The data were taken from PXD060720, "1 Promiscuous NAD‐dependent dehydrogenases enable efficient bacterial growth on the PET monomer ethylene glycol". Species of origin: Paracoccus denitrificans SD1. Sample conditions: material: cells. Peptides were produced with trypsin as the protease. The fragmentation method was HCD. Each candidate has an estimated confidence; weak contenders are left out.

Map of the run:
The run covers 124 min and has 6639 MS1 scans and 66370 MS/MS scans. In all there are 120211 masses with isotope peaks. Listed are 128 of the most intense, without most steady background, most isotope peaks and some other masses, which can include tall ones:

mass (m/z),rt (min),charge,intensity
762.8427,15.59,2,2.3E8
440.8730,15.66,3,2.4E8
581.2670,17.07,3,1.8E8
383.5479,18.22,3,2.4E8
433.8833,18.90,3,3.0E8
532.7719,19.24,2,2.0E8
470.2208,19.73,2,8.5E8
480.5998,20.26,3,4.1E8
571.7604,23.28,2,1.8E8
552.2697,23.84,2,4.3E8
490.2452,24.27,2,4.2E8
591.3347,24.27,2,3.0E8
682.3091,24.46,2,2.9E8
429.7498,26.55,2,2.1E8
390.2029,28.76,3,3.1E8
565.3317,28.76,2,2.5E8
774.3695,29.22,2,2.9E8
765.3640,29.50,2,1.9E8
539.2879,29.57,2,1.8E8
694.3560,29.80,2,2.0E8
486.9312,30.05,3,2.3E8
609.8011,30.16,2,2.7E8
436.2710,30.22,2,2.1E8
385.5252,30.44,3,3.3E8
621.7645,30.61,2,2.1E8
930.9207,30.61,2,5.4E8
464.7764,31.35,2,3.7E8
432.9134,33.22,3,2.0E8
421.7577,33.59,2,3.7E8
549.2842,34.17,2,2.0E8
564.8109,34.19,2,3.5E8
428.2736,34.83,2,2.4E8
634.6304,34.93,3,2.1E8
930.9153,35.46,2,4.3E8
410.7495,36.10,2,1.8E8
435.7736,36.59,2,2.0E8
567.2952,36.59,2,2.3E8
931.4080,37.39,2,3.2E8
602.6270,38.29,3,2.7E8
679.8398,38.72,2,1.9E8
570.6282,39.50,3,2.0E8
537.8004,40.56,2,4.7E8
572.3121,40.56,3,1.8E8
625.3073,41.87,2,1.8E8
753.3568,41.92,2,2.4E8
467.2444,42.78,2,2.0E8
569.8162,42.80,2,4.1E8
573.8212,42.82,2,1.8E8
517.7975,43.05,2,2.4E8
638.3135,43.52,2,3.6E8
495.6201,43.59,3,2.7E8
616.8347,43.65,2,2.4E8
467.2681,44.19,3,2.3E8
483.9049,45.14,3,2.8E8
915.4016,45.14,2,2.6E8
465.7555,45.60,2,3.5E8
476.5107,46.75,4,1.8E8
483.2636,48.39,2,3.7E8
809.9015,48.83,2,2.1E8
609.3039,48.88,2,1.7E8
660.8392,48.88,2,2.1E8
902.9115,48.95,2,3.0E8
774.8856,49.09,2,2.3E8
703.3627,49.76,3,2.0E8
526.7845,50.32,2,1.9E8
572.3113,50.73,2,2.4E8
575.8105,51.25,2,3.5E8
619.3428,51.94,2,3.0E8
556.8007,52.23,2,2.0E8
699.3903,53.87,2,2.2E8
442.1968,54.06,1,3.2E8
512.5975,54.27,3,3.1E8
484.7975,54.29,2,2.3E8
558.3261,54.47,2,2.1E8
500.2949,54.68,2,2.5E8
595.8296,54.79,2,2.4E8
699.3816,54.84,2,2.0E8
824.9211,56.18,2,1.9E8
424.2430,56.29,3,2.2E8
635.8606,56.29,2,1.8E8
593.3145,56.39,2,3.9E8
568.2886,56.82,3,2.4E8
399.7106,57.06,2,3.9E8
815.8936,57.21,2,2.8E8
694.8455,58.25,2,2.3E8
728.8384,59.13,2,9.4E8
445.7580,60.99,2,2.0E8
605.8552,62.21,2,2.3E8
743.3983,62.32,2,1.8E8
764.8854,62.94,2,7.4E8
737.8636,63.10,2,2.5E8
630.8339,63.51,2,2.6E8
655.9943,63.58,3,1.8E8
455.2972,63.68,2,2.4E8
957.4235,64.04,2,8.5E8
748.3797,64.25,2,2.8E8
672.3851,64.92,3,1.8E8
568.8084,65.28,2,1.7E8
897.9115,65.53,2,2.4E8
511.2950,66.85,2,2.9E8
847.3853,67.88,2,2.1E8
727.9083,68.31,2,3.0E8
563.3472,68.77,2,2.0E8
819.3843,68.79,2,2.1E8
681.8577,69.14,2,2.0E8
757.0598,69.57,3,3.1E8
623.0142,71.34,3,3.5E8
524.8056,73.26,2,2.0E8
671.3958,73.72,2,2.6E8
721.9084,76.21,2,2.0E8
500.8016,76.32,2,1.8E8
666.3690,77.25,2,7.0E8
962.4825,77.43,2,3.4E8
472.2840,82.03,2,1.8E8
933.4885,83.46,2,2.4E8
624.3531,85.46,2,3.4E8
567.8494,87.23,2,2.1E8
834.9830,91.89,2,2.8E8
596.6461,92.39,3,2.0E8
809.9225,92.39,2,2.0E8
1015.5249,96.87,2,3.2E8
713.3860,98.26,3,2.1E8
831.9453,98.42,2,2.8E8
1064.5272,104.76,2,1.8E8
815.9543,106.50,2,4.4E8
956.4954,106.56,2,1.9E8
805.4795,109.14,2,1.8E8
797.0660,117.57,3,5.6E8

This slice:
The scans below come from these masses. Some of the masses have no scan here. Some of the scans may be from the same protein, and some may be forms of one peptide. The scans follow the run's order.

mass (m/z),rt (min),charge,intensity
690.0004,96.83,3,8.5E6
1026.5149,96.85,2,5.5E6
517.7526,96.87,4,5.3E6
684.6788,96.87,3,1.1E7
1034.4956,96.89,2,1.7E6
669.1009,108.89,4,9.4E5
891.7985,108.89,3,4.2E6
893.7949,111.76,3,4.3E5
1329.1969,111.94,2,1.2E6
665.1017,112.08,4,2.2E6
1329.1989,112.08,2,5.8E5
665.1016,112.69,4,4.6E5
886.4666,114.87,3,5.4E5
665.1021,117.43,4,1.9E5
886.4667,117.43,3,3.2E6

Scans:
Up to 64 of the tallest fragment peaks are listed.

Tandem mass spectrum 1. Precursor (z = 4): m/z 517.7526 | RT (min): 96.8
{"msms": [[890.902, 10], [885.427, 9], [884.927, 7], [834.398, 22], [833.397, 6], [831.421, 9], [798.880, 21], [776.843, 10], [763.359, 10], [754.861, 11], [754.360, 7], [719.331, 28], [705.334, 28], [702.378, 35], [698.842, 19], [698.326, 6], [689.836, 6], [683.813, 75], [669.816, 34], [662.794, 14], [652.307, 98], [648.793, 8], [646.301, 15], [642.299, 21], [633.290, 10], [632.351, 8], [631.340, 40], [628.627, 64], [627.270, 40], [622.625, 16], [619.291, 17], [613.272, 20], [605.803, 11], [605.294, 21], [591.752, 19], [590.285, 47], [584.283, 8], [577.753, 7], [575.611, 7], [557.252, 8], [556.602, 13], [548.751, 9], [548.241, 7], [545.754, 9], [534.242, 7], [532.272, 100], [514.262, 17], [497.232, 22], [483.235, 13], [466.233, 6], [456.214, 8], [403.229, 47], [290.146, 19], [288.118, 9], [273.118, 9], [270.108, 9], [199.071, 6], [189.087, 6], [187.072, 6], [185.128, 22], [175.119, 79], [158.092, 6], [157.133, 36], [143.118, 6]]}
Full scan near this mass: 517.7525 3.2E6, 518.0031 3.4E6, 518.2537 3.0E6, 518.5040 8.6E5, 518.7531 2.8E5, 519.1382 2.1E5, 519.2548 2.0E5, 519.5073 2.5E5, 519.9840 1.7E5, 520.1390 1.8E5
Matched peaks: none
Interpretation: not identified

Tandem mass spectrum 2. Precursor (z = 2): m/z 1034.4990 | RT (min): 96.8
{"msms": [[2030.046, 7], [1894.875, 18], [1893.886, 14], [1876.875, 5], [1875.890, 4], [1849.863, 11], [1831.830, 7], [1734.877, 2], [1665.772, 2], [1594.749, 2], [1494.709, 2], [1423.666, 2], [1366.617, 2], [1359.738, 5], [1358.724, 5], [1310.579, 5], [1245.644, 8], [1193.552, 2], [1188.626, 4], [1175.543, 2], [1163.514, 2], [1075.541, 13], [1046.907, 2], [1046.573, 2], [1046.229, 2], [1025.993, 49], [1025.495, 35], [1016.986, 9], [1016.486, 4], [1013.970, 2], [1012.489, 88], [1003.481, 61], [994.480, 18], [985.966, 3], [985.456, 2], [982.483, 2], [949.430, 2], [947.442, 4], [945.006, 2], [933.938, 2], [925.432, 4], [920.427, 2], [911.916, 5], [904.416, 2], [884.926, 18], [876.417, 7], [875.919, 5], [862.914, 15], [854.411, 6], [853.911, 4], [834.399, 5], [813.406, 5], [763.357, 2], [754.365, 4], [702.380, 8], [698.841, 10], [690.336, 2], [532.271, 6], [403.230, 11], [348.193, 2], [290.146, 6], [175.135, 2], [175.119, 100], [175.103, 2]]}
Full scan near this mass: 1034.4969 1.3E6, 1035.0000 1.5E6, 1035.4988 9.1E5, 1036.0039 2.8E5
Matched peaks:
175.119  y1 +R
290.146  y2 +D
403.230  y3 +L
532.271  y4 +E
702.380  y6 +AV
1075.541  y9 +PFE
1188.626  y10 +L
1245.644  y11 +G
1358.724  y12 +L
763.357  y13(2+) +E(+37.95)
834.399  y15(2+) +AA
884.926  y16(2+) +T
1366.617  b13
1665.772  b16 +AVE
1893.886  b18 +LD
813.406  y7-18
754.365  y13-18(2+)
875.919  y16-18(2+)
876.417  y16-17(2+)
933.938  y17-17(2+)
1875.890  b18-18
1025.495  prec-18(2+)
1025.993  prec-17(2+)
1359.738  y12 M+1
1894.875  b18 M+1
Interpretation: LADTAAELGLPFEAVELDR + a calcium ion in place of two protons (+37.947 Da) (site open)
Estimated confidence: 90%
From: Iminosuccinate reductase (bhcD, A1B8Z0)

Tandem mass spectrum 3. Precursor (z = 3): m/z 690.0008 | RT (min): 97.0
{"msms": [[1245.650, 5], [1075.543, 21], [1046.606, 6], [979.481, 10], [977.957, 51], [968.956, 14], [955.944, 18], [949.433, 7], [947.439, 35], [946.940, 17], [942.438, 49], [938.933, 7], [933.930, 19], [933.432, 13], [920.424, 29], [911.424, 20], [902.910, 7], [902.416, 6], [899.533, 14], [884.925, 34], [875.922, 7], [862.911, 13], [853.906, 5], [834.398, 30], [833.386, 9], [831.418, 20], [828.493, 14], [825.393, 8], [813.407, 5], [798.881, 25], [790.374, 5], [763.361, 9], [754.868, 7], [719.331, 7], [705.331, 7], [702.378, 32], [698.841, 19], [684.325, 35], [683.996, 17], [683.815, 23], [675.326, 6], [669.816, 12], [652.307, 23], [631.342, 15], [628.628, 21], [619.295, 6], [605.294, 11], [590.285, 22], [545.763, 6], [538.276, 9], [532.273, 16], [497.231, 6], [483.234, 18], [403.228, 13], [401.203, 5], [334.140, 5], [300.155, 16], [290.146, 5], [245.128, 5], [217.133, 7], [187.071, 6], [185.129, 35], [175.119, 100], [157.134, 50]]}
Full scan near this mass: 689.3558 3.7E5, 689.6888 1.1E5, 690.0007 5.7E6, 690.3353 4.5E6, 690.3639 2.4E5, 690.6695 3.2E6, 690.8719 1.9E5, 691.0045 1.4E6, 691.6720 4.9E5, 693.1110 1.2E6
Same neutral mass as scan 2, at another charge and at about the same time. Shared peaks include that scan's y3, y4, y6, y9, y11, y13(2+), y15(2+) and y16(2+).
Matched peaks:
175.119  y1 +R
290.146  y2 +D
403.228  y3 +L
532.273  y4 +E
631.342  y5 +V
702.378  y6 +A
831.418  y7 +E
1075.543  y9 +PF
538.276  y9(2+)
1245.650  y11 +GL
763.361  y13(2+) +E(+37.95)L
798.881  y14(2+) +A
834.398  y15(2+) +A
884.925  y16(2+) +T
590.285  y16(3+)
942.438  y17(2+) +D
628.628  y17(3+)
977.957  y18(2+) +A
652.307  y18(3+)
185.129  b2 +LA
300.155  b3 +D
401.203  b4 +T
813.407  y7-18
790.374  y14-17(2+)
825.393  y15-18(2+)
875.922  y16-18(2+)
933.432  y17-18(2+)
933.930  y17-17(2+)
968.956  y18-18(2+)
157.134  a2
683.996  prec-18(3+)
684.325  prec-17(3+)
187.071  int AD
217.133  int PF-28
245.128  int PF
Interpretation: LADTAAELGLPFEAVELDR + a calcium ion in place of two protons (+37.947 Da) (site open)
Estimated confidence: 90%
From: Iminosuccinate reductase (bhcD, A1B8Z0)

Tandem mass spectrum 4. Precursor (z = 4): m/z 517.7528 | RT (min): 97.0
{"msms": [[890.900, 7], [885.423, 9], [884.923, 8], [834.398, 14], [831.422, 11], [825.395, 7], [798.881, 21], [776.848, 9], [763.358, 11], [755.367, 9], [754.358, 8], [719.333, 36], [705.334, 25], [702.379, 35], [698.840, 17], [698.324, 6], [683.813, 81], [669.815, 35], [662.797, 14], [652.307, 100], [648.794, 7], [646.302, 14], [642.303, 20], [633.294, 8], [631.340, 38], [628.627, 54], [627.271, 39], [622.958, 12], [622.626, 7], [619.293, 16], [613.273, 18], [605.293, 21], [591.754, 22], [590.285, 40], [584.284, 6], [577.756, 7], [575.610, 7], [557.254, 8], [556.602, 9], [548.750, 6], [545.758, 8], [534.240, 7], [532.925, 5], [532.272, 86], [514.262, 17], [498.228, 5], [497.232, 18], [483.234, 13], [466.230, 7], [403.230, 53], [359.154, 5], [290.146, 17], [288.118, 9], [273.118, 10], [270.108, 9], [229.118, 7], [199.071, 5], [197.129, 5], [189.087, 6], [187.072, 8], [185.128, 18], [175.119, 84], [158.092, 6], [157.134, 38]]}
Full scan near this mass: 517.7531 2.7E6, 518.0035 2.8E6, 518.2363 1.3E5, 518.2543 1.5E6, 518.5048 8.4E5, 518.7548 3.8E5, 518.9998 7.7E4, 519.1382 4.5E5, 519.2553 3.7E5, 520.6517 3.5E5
Same neutral mass and time as scan 2, whose y2, y3, y4, y6, y13(2+), y15(2+) and y16(2+) recur. So this is probably the same peptide, although on its own this scan gives no match.
Matched peaks: none
Interpretation: no confident match

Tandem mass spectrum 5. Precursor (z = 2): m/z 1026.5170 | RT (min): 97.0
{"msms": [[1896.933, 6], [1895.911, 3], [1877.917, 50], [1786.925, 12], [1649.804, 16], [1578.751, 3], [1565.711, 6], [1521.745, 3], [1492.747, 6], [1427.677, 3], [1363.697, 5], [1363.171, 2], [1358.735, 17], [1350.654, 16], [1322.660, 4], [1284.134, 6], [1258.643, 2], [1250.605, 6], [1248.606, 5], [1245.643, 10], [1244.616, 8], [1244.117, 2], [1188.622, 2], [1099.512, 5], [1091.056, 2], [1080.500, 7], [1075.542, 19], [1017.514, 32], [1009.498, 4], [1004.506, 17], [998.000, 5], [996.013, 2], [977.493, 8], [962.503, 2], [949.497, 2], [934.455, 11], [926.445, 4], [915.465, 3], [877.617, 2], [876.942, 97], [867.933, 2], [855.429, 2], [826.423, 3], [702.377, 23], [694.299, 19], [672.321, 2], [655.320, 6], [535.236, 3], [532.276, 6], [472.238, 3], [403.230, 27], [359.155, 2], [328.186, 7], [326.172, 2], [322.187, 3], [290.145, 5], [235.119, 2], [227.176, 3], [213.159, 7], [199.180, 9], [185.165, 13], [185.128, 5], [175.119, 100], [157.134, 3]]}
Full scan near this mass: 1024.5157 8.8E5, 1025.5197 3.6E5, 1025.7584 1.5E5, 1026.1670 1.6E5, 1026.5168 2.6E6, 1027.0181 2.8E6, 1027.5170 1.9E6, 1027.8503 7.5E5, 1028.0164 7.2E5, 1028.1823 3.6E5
Compared with scan 3, this peptide measures about 15.96 Da lighter. Shared peaks include that scan's b2, y1, y2, y3, y4, y6, y9 and y11. Moved by the same mass, divided by the ion's charge: scan 3's y15(2+) to 826.423, y16(2+) to 876.942, y17(2+) to 934.455.
Matched peaks:
175.119  y1 +R
290.145  y2 +D
403.230  y3 +L
532.276  y4 +E
702.377  y6 +AV
1075.542  y9 +PFE
1188.622  y10 +L
1245.643  y11 +G
1358.735  y12 +L
826.423  y15(2+) +AAE(+21.98)
876.942  y16(2+) +T
934.455  y17(2+) +D
185.128  b2 +LA
472.238  b5 +DTA
694.299  b7 +AE(+21.98)
977.493  b10 +LGL
1350.654  b13 +PFE
1649.804  b16 +AVE
1877.917  b18 +LD
1492.747  y13-17
867.933  y16-18(2+)
157.134  a2
949.497  a10
1322.660  a13
1017.514  prec-18(2+)
359.155  int ADTA
Interpretation: LADTAAELGLPFEAVELDR and a sodium ion in place of a proton (+21.982 Da), position not fixed by the fragments
Estimated confidence: 90%
From: Iminosuccinate reductase (bhcD, A1B8Z0)

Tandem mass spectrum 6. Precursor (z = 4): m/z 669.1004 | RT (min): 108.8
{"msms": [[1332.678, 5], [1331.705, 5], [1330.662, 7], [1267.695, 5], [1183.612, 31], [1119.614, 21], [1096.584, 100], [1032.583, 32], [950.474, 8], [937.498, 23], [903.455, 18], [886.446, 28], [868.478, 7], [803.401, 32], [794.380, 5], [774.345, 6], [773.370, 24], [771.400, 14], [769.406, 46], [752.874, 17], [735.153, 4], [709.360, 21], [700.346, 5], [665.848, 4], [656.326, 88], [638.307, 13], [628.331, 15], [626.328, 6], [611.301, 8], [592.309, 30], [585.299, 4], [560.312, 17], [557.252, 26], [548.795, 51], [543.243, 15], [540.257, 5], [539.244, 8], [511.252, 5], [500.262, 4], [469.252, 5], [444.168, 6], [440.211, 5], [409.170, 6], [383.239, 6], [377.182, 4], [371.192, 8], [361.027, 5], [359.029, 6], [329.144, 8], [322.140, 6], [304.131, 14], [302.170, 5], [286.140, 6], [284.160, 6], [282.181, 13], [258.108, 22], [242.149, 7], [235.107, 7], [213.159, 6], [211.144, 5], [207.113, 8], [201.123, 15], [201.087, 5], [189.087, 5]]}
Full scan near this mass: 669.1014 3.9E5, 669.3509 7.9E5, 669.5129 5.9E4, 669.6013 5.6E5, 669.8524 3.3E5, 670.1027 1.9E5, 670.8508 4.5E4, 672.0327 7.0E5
Matched peaks:
383.239  y3 +HVK
626.328  y5 +NE
773.370  y6 +M(+15.99)
886.446  y7 +L
500.262  y8(2+) +L
1096.584  y9 +P
548.795  y9(2+)
1183.612  y10 +S
592.309  y10(2+)
1330.662  y11 +F
665.848  y11(2+)
709.360  y12(2+) +S
752.874  y13(2+) +S
803.401  y14(2+) +T
903.455  y16(2+) +SI
242.149  b3 +LGA
371.192  b4 +E
557.252  b6 +AD
656.326  b7 +V
769.406  b8 +I
868.478  b9 +V
1032.583  y9-64
1119.614  y10-64
560.312  y10-64(2+)
700.346  y12-18(2+)
771.400  y14-64(2+)
539.244  b6-18
638.307  b7-18
937.498  b10-18
628.331  a7
189.087  int TS
201.087  int AE
201.123  int SI
207.113  int SF-28
211.144  int PL
213.159  int VI
235.107  int SF
258.108  int GAE
284.160  int SIT-18
286.140  int ADV
302.170  int SIT
304.131  int SSF-18
322.140  int SSF
329.144  int GAEA
409.170  int SSFS
Interpretation: LGAEADVIVSITSSFSPLLM(+15.99)NEHVK
Estimated confidence: 99%
From: Iminosuccinate reductase (bhcD, A1B8Z0)

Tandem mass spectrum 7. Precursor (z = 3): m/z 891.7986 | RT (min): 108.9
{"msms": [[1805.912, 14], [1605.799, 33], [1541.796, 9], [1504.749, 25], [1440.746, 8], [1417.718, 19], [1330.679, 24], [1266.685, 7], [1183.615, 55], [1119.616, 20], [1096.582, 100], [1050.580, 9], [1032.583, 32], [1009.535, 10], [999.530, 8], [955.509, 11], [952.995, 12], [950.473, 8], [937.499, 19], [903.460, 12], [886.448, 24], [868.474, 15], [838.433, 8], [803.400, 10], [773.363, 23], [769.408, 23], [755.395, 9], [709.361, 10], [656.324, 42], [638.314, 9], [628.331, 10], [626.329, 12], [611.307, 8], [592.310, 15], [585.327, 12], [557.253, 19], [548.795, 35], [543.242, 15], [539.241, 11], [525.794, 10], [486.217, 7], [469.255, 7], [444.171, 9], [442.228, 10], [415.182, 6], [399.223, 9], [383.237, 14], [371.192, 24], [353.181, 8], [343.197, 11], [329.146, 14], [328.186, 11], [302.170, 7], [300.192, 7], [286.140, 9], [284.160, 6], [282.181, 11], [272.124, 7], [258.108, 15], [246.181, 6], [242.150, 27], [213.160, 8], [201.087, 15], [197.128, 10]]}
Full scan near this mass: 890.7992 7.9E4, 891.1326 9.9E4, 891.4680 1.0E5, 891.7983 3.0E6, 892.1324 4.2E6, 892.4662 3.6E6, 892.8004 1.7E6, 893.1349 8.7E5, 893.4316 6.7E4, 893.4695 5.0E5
The same neutral mass as scan 6, at another charge and at about the same time. The peaks in common include scan 6's y9, y9(2+), y10, y10(2+), y11, y12(2+), y14(2+) and y16(2+).
Matched peaks:
246.181  y2 +VK
383.237  y3 +H
626.329  y5 +NE
773.363  y6 +M(+15.99)
886.448  y7 +L
999.530  y8 +L
1096.582  y9 +P
548.795  y9(2+)
1183.615  y10 +S
592.310  y10(2+)
1330.679  y11 +F
1417.718  y12 +S
709.361  y12(2+)
1504.749  y13 +S
1605.799  y14 +T
803.400  y14(2+)
1805.912  y16 +SI
903.460  y16(2+)
952.995  y17(2+) +V
1009.535  y18(2+) +I
242.150  b3 +LGA
371.192  b4 +E
442.228  b5 +A
557.253  b6 +D
656.324  b7 +V
769.408  b8 +I
868.474  b9 +V
955.509  b10 +S
1032.583  y9-64
1119.616  y10-64
1266.685  y11-64
1440.746  y13-64
1541.796  y14-64
353.181  b4-18
539.241  b6-18
638.314  b7-18
937.499  b10-18
1050.580  b11-18
343.197  a4
628.331  a7
201.087  int AE
213.160  int VI
258.108  int GAE
272.124  int AEA
282.181  int IVS-18
284.160  int SIT-18
286.140  int ADV
300.192  int IVS
302.170  int SIT
328.186  int DVI
329.146  int GAEA
399.223  int ADVI
415.182  int EADV
Interpretation: LGAEADVIVSITSSFSPLLM(+15.99)NEHVK
Estimated confidence: 99%
From: Iminosuccinate reductase (bhcD, A1B8Z0)

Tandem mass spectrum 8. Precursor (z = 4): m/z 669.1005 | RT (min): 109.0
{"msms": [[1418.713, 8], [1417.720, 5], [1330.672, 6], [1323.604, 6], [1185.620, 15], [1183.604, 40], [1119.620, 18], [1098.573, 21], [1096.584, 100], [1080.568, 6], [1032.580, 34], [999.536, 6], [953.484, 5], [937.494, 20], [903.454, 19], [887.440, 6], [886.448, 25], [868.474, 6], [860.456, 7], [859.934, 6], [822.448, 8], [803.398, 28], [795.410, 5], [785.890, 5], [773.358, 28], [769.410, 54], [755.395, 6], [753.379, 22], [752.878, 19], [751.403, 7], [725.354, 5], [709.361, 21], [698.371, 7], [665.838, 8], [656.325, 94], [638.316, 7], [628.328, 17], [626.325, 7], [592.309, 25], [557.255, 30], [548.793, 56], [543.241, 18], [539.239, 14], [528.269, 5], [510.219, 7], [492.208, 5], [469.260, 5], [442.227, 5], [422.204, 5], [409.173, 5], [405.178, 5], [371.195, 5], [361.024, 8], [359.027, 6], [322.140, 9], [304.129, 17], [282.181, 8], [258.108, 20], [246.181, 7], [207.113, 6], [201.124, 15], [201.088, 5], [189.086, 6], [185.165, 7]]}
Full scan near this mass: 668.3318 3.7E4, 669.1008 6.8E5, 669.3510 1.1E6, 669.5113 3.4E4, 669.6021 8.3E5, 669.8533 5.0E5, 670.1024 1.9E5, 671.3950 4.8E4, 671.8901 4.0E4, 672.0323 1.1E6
Same precursor as scan 6 and at about the same time. The peaks in common include scan 6's y10, y10(2+), y11, y11(2+), y12(2+), y13(2+), y14(2+) and y16(2+).
Matched peaks:
246.181  y2 +VK
626.325  y5 +NEH
773.358  y6 +M(+15.99)
886.448  y7 +L
999.536  y8 +L
1096.584  y9 +P
548.793  y9(2+)
1183.604  y10 +S
592.309  y10(2+)
1330.672  y11 +F
665.838  y11(2+)
1417.720  y12 +S
709.361  y12(2+)
752.878  y13(2+) +S
803.398  y14(2+) +T
859.934  y15(2+) +I
903.454  y16(2+) +S
371.195  b4
442.227  b5 +A
557.255  b6 +D
656.325  b7 +V
769.410  b8 +I
868.474  b9 +V
822.448  y7-64
1032.580  y9-64
1119.620  y10-64
539.239  b6-18
638.316  b7-18
751.403  b8-18
937.494  b10-18
628.328  a7
189.086  int TS
201.088  int AE
201.124  int SI
258.108  int GAE
304.129  int SSF-18
322.140  int SSF
409.173  int SSFS
753.379  y13(2+) M+1
1418.713  y12 M+1
Interpretation: LGAEADVIVSITSSFSPLLM(+15.99)NEHVK
Estimated confidence: 99%
From: Iminosuccinate reductase (bhcD, A1B8Z0)

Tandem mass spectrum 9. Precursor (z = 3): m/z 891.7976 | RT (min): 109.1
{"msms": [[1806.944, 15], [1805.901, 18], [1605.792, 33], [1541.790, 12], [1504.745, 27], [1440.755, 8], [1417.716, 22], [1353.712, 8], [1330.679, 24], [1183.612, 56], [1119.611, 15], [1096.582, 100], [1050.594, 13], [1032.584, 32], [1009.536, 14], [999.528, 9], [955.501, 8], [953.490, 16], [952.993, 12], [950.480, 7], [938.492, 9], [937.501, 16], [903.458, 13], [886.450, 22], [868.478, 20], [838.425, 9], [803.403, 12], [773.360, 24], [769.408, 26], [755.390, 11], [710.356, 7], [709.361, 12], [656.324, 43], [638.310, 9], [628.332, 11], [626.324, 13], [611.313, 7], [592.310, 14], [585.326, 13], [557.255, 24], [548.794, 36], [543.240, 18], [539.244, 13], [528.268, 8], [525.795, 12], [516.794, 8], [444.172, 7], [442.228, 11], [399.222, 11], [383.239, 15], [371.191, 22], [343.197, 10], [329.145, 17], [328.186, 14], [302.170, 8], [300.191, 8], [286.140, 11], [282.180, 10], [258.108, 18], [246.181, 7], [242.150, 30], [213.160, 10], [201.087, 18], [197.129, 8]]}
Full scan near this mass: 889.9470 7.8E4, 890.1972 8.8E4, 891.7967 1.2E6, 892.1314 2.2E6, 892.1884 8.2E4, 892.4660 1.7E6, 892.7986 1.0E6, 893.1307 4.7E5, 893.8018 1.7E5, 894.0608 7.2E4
The same neutral mass as scan 6, in a different charge state and at about the same time. Recurring here: scan 6's y9, y9(2+), y10, y10(2+), y11, y12(2+), y14(2+) and y16(2+).
Matched peaks:
246.181  y2 +VK
383.239  y3 +H
626.324  y5 +NE
773.360  y6 +M(+15.99)
886.450  y7 +L
999.528  y8 +L
1096.582  y9 +P
548.794  y9(2+)
1183.612  y10 +S
592.310  y10(2+)
1330.679  y11 +F
1417.716  y12 +S
709.361  y12(2+)
1504.745  y13 +S
1605.792  y14 +T
803.403  y14(2+)
1805.901  y16 +SI
903.458  y16(2+)
952.993  y17(2+) +V
1009.536  y18(2+) +I
242.150  b3 +LGA
371.191  b4 +E
442.228  b5 +A
557.255  b6 +D
656.324  b7 +V
769.408  b8 +I
868.478  b9 +V
955.501  b10 +S
1032.584  y9-64
516.794  y9-64(2+)
1119.611  y10-64
1353.712  y12-64
1440.755  y13-64
1541.790  y14-64
539.244  b6-18
638.310  b7-18
937.501  b10-18
343.197  a4
628.332  a7
201.087  int AE
213.160  int VI
258.108  int GAE
282.180  int IVS-18
286.140  int ADV
300.191  int IVS
302.170  int SIT
328.186  int DVI
329.145  int GAEA
399.222  int ADVI
953.490  y17(2+) M+1
Interpretation: LGAEADVIVSITSSFSPLLM(+15.99)NEHVK
Estimated confidence: 99%
From: Iminosuccinate reductase (bhcD, A1B8Z0)

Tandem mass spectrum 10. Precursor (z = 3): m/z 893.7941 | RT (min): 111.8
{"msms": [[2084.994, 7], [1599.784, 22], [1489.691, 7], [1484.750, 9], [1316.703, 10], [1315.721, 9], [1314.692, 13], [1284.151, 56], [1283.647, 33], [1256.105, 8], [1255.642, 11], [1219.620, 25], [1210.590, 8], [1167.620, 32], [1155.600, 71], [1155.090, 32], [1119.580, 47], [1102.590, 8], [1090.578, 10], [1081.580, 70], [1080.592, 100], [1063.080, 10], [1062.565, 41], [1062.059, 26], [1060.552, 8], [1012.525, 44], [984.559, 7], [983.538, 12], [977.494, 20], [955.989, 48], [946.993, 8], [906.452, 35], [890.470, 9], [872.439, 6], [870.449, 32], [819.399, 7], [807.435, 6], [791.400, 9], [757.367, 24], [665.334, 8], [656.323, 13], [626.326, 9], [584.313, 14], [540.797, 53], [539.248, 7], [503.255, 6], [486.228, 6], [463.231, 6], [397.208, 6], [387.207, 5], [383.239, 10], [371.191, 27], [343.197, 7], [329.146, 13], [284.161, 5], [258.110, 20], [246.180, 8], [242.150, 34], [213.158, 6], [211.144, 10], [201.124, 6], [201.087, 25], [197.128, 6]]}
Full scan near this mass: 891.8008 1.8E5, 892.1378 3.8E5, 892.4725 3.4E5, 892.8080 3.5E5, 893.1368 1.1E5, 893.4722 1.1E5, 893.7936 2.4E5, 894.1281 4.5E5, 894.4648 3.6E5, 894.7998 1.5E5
Matched peaks: none
Interpretation: unassigned

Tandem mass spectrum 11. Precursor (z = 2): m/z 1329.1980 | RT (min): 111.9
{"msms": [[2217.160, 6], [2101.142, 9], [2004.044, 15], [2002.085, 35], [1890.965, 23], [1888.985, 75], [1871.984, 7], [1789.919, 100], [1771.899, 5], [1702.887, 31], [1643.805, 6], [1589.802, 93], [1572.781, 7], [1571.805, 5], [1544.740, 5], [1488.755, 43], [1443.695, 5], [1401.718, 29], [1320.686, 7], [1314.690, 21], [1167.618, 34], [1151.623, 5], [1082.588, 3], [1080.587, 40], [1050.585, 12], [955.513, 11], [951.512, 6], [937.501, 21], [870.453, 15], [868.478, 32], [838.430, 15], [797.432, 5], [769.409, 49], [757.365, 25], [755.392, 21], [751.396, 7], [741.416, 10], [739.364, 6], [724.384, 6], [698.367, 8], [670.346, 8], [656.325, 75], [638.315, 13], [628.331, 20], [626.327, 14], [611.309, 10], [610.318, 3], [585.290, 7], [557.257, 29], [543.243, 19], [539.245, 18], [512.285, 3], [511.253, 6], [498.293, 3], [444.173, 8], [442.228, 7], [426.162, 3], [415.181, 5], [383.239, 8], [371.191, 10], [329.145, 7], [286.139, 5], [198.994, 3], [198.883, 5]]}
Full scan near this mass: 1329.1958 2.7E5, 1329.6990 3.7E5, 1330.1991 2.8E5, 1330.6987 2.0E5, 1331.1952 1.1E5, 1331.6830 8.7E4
Against scan 9, the neutral mass is about 15.99 Da lighter. The peaks in common include scan 9's b5, b6, b7, b8, b9, b10, y3 and y5. Moved by the same mass: that scan's y6 to 757.365, y7 to 870.453, y9 to 1080.587, y10 to 1167.618, y11 to 1314.690.
Matched peaks:
383.239  y3 +HVK
512.285  y4 +E
626.327  y5 +N
757.365  y6 +M
870.453  y7 +L
1080.587  y9 +PL
1167.618  y10 +S
1314.690  y11 +F
1401.718  y12 +S
1488.755  y13 +S
1589.802  y14 +T
1702.887  y15 +I
1789.919  y16 +S
1888.985  y17 +V
2002.085  y18 +I
2101.142  y19 +V
371.191  b4
442.228  b5 +A
557.257  b6 +D
656.325  b7 +V
769.409  b8 +I
868.478  b9 +V
955.513  b10 +S
739.364  y6-18
1571.805  y14-18
1572.781  y14-17
1771.899  y16-18
539.245  b6-18
638.315  b7-18
751.396  b8-18
937.501  b10-18
1050.585  b11-18
1151.623  b12-18
628.331  a7
741.416  a8
1320.686  prec-17(2+)
286.139  int ADV
329.145  int GAEA
415.181  int EADV
Interpretation: LGAEADVIVSITSSFSPLLMNEHVK
Estimated confidence: 99%
From: Iminosuccinate reductase (bhcD, A1B8Z0)

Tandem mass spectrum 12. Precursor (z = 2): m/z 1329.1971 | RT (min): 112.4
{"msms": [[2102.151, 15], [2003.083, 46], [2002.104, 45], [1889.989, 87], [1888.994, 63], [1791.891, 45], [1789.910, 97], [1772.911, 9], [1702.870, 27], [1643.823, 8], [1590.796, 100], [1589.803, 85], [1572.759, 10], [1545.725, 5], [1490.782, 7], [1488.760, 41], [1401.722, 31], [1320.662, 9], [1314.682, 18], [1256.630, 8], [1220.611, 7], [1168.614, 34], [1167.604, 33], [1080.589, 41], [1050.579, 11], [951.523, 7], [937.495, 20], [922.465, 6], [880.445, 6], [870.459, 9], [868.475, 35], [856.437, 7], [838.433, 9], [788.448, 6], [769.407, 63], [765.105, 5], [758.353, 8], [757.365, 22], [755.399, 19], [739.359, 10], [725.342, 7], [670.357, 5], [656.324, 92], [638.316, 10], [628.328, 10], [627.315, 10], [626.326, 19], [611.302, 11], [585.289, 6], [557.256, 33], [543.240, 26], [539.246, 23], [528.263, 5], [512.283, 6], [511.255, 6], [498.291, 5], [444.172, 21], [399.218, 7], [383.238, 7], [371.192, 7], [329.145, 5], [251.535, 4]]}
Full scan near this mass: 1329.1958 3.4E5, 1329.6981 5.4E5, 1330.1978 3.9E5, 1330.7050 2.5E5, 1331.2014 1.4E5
Same precursor as scan 11 and at about the same time. Shared peaks include scan 11's y10, y11, y12, y13, y14, y15, y16 and y17.
Matched peaks:
383.238  y3 +HVK
512.283  y4 +E
626.326  y5 +N
757.365  y6 +M
870.459  y7 +L
1080.589  y9 +PL
1167.604  y10 +S
1314.682  y11 +F
1401.722  y12 +S
1488.760  y13 +S
1589.803  y14 +T
1702.870  y15 +I
1789.910  y16 +S
1888.994  y17 +V
371.192  b4
557.256  b6 +AD
656.324  b7 +V
769.407  b8 +I
868.475  b9 +V
1490.782  b15
739.359  y6-18
1572.759  y14-17
1772.911  y16-17
539.246  b6-18
638.316  b7-18
937.495  b10-18
1050.579  b11-18
628.328  a7
1320.662  prec-17(2+)
329.145  int GAEA
1168.614  y10 M+1
1590.796  y14 M+1
1889.989  y17 M+1
Interpretation: LGAEADVIVSITSSFSPLLMNEHVK
Estimated confidence: 99%
From: Iminosuccinate reductase (bhcD, A1B8Z0)

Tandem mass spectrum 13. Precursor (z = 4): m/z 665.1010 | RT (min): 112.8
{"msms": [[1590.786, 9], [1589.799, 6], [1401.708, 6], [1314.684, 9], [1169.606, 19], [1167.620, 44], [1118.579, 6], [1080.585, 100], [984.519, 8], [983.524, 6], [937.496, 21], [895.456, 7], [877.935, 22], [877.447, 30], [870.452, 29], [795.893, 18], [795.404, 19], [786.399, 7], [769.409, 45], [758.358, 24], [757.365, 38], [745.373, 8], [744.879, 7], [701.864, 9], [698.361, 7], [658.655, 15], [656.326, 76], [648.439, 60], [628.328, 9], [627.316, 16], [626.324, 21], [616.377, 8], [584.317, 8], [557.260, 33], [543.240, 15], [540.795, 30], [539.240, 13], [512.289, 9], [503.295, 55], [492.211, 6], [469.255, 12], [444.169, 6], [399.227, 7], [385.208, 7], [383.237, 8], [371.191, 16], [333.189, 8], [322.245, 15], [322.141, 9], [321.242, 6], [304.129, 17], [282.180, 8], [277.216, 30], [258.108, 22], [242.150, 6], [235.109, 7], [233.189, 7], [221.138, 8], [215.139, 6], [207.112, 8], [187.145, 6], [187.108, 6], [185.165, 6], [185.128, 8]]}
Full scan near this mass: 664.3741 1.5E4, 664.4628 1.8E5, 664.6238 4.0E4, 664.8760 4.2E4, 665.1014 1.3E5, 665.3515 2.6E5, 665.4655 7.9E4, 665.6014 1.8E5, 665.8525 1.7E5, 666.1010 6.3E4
The same neutral mass as scan 12, in a different charge state and at about the same time. Shared peaks include that scan's y5, y6, y7, y9, y10, y11, y12 and y14.
Matched peaks:
383.237  y3 +HVK
512.289  y4 +E
626.324  y5 +N
757.365  y6 +M
870.452  y7 +L
983.524  y8 +L
1080.585  y9 +P
540.795  y9(2+)
1167.620  y10 +S
584.317  y10(2+)
1314.684  y11 +F
1401.708  y12 +S
744.879  y13(2+) +S
1589.799  y14 +T
795.404  y14(2+)
895.456  y16(2+) +SI
242.150  b3 +LGA
371.191  b4 +E
557.260  b6 +AD
656.326  b7 +V
769.409  b8 +I
786.399  y14-18(2+)
539.240  b6-18
937.496  b10-18
628.328  a7
187.108  int VS
187.145  int IT-28
207.112  int SF-28
215.139  int IT
235.109  int SF
258.108  int GAE
304.129  int SSF-18
322.141  int SSF
984.519  y8 M+1
Interpretation: LGAEADVIVSITSSFSPLLMNEHVK
Estimated confidence: 99%
From: Iminosuccinate reductase (bhcD, A1B8Z0)

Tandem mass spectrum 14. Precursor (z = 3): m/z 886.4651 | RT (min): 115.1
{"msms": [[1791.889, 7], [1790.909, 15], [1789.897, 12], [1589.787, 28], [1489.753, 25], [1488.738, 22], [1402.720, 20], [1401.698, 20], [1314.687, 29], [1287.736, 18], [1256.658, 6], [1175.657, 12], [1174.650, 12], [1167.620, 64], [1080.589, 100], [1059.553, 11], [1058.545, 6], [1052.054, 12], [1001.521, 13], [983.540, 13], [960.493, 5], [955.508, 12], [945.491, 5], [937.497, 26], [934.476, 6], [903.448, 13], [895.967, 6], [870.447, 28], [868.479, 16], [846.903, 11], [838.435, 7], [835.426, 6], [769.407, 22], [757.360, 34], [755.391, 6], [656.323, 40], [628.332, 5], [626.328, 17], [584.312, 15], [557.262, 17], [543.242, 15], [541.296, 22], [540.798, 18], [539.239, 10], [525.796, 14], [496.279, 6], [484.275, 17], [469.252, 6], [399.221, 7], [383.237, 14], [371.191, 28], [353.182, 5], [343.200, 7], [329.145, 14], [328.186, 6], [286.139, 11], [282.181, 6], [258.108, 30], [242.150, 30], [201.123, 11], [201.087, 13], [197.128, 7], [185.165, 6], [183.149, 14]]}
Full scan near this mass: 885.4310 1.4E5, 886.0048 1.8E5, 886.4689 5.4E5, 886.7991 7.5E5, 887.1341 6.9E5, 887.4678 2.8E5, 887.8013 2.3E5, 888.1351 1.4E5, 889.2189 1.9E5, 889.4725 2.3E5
The same neutral mass as scan 13, at another charge, but 2 min later. The peaks in common include scan 13's y8, y9, y9(2+), y10, y10(2+), y11, y12 and y14.
Matched peaks:
383.237  y3 +HVK
626.328  y5 +NE
757.360  y6 +M
870.447  y7 +L
983.540  y8 +L
1080.589  y9 +P
540.798  y9(2+)
1167.620  y10 +S
584.312  y10(2+)
1314.687  y11 +F
1401.698  y12 +S
1488.738  y13 +S
1589.787  y14 +T
1789.897  y16 +SI
1001.521  y18(2+) +IV
242.150  b3 +LGA
371.191  b4 +E
557.262  b6 +AD
656.323  b7 +V
769.407  b8 +I
868.479  b9 +V
955.508  b10 +S
1256.658  b13 +ITS
353.182  b4-18
539.239  b6-18
937.497  b10-18
343.200  a4
628.332  a7
201.087  int AE
201.123  int SI
258.108  int GAE
286.139  int ADV
328.186  int DVI
329.145  int GAEA
399.221  int ADVI
541.296  y9(2+) M+1
1489.753  y13 M+1
1790.909  y16 M+1
Interpretation: LGAEADVIVSITSSFSPLLMNEHVK
Estimated confidence: 99%
From: Iminosuccinate reductase (bhcD, A1B8Z0)

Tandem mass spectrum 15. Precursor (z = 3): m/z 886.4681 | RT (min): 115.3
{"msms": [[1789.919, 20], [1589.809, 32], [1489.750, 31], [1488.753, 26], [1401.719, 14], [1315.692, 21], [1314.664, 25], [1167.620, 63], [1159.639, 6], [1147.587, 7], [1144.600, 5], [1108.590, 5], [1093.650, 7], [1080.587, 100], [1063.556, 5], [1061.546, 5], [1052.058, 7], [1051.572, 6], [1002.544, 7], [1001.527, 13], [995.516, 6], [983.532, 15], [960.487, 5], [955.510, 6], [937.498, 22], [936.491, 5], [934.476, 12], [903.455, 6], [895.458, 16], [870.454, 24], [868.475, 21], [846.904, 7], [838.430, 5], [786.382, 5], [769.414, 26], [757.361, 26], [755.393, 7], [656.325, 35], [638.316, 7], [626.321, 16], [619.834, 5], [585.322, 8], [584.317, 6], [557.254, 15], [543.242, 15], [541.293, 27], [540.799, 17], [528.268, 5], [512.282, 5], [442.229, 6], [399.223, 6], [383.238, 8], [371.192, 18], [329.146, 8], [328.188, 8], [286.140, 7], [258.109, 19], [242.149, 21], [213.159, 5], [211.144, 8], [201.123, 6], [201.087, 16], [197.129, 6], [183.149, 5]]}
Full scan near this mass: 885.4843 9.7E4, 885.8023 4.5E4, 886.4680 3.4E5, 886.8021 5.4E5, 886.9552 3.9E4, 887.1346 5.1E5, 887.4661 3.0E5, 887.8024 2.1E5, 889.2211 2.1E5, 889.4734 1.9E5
The same neutral mass as scan 11, in a different charge state, but 3 min later. Recurring here: scan 11's y7, y9, y10, y11, y12, y13, y14 and y16.
Matched peaks:
383.238  y3 +HVK
512.282  y4 +E
626.321  y5 +N
757.361  y6 +M
870.454  y7 +L
983.532  y8 +L
1080.587  y9 +P
540.799  y9(2+)
1167.620  y10 +S
584.317  y10(2+)
1314.664  y11 +F
1401.719  y12 +S
1488.753  y13 +S
1589.809  y14 +T
1789.919  y16 +SI
895.458  y16(2+)
1001.527  y18(2+) +IV
1108.590  y20(2+) +DV
242.149  b3 +LGA
371.192  b4 +E
442.229  b5 +A
557.254  b6 +D
656.325  b7 +V
769.414  b8 +I
868.475  b9 +V
955.510  b10 +S
1063.556  y9-17
936.491  y17-17(2+)
638.316  b7-18
937.498  b10-18
183.149  int PL-28
201.087  int AE
201.123  int SI
211.144  int PL
213.159  int VI
258.109  int GAE
286.140  int ADV
328.188  int DVI
329.146  int GAEA
399.223  int ADVI
1489.750  y13 M+1
Interpretation: LGAEADVIVSITSSFSPLLMNEHVK
Estimated confidence: 99%
From: Iminosuccinate reductase (bhcD, A1B8Z0)

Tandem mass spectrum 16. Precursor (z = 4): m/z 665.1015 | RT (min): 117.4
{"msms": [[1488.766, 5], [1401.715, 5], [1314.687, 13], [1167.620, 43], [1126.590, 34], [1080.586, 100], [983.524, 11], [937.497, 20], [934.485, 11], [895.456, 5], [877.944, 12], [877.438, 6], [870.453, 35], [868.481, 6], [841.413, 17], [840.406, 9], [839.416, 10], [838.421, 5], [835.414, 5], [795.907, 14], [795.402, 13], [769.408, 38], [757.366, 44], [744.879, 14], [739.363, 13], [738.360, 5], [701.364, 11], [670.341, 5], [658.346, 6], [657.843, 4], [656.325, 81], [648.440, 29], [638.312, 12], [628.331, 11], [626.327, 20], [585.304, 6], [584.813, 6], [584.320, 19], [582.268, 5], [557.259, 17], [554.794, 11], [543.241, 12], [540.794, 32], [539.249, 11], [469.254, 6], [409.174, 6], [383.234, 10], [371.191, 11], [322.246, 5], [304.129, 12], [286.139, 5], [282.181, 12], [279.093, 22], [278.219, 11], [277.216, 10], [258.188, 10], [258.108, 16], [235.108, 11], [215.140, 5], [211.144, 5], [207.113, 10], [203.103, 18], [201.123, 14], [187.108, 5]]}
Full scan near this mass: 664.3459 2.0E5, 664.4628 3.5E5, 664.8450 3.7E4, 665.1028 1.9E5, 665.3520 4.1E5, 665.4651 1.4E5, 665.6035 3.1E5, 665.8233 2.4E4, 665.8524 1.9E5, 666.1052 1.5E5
The same precursor as scan 13, but 5 min later. The peaks in common include scan 13's y9(2+), y10, y10(2+), y11, y12, y13(2+), y14(2+) and y16(2+).
Matched peaks:
383.234  y3 +HVK
626.327  y5 +NE
757.366  y6 +M
870.453  y7 +L
983.524  y8 +L
1080.586  y9 +P
540.794  y9(2+)
1167.620  y10 +S
584.320  y10(2+)
1314.687  y11 +F
657.843  y11(2+)
1401.715  y12 +S
701.364  y12(2+)
1488.766  y13 +S
744.879  y13(2+)
795.402  y14(2+) +T
895.456  y16(2+) +SI
371.191  b4
557.259  b6 +AD
656.325  b7 +V
769.408  b8 +I
868.481  b9 +V
739.363  y6-18
539.249  b6-18
638.312  b7-18
937.497  b10-18
628.331  a7
187.108  int VS
201.123  int SI
207.113  int SF-28
211.144  int PL
215.140  int IT
235.108  int SF
258.108  int GAE
286.139  int ADV
409.174  int SSFS
658.346  y11(2+) M+1
795.907  y14(2+) M+1
Interpretation: LGAEADVIVSITSSFSPLLMNEHVK
Estimated confidence: 99%
From: Iminosuccinate reductase (bhcD, A1B8Z0)

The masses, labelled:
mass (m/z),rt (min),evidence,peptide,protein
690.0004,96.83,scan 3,LADTAAELGLPFEAVELDR with a calcium ion in place of two protons (+37.947 Da) (unlocalised),bhcD
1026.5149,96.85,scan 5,"LADTAAELGLPFEAVELDR and a sodium ion in place of a proton (+21.982 Da), position not fixed by the fragments",bhcD
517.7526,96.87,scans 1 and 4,unassigned,-
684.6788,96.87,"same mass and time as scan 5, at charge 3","LADTAAELGLPFEAVELDR plus a sodium ion in place of a proton (+21.982 Da), site not determined",bhcD
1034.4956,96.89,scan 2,"LADTAAELGLPFEAVELDR and a calcium ion in place of two protons (+37.947 Da), position not fixed by the fragments",bhcD
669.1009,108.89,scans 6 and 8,LGAEADVIVSITSSFSPLLM(+15.99)NEHVK,bhcD
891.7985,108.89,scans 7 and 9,LGAEADVIVSITSSFSPLLM(+15.99)NEHVK,bhcD
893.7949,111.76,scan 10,unassigned,-
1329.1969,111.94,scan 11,LGAEADVIVSITSSFSPLLMNEHVK,bhcD
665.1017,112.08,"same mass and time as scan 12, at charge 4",LGAEADVIVSITSSFSPLLMNEHVK,bhcD
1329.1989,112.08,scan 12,LGAEADVIVSITSSFSPLLMNEHVK,bhcD
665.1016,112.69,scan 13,LGAEADVIVSITSSFSPLLMNEHVK,bhcD
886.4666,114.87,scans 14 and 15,LGAEADVIVSITSSFSPLLMNEHVK,bhcD
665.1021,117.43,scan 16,LGAEADVIVSITSSFSPLLMNEHVK,bhcD
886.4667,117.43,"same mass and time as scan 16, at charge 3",LGAEADVIVSITSSFSPLLMNEHVK,bhcD

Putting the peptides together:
- Scans 2, 3, 5, 6, 7, 8, 9, 11, 12, 13, 14, 15 and 16: 2 peptides of Iminosuccinate reductase (bhcD, A1B8Z0). These scans cover residues 168-211 of its 320 residues.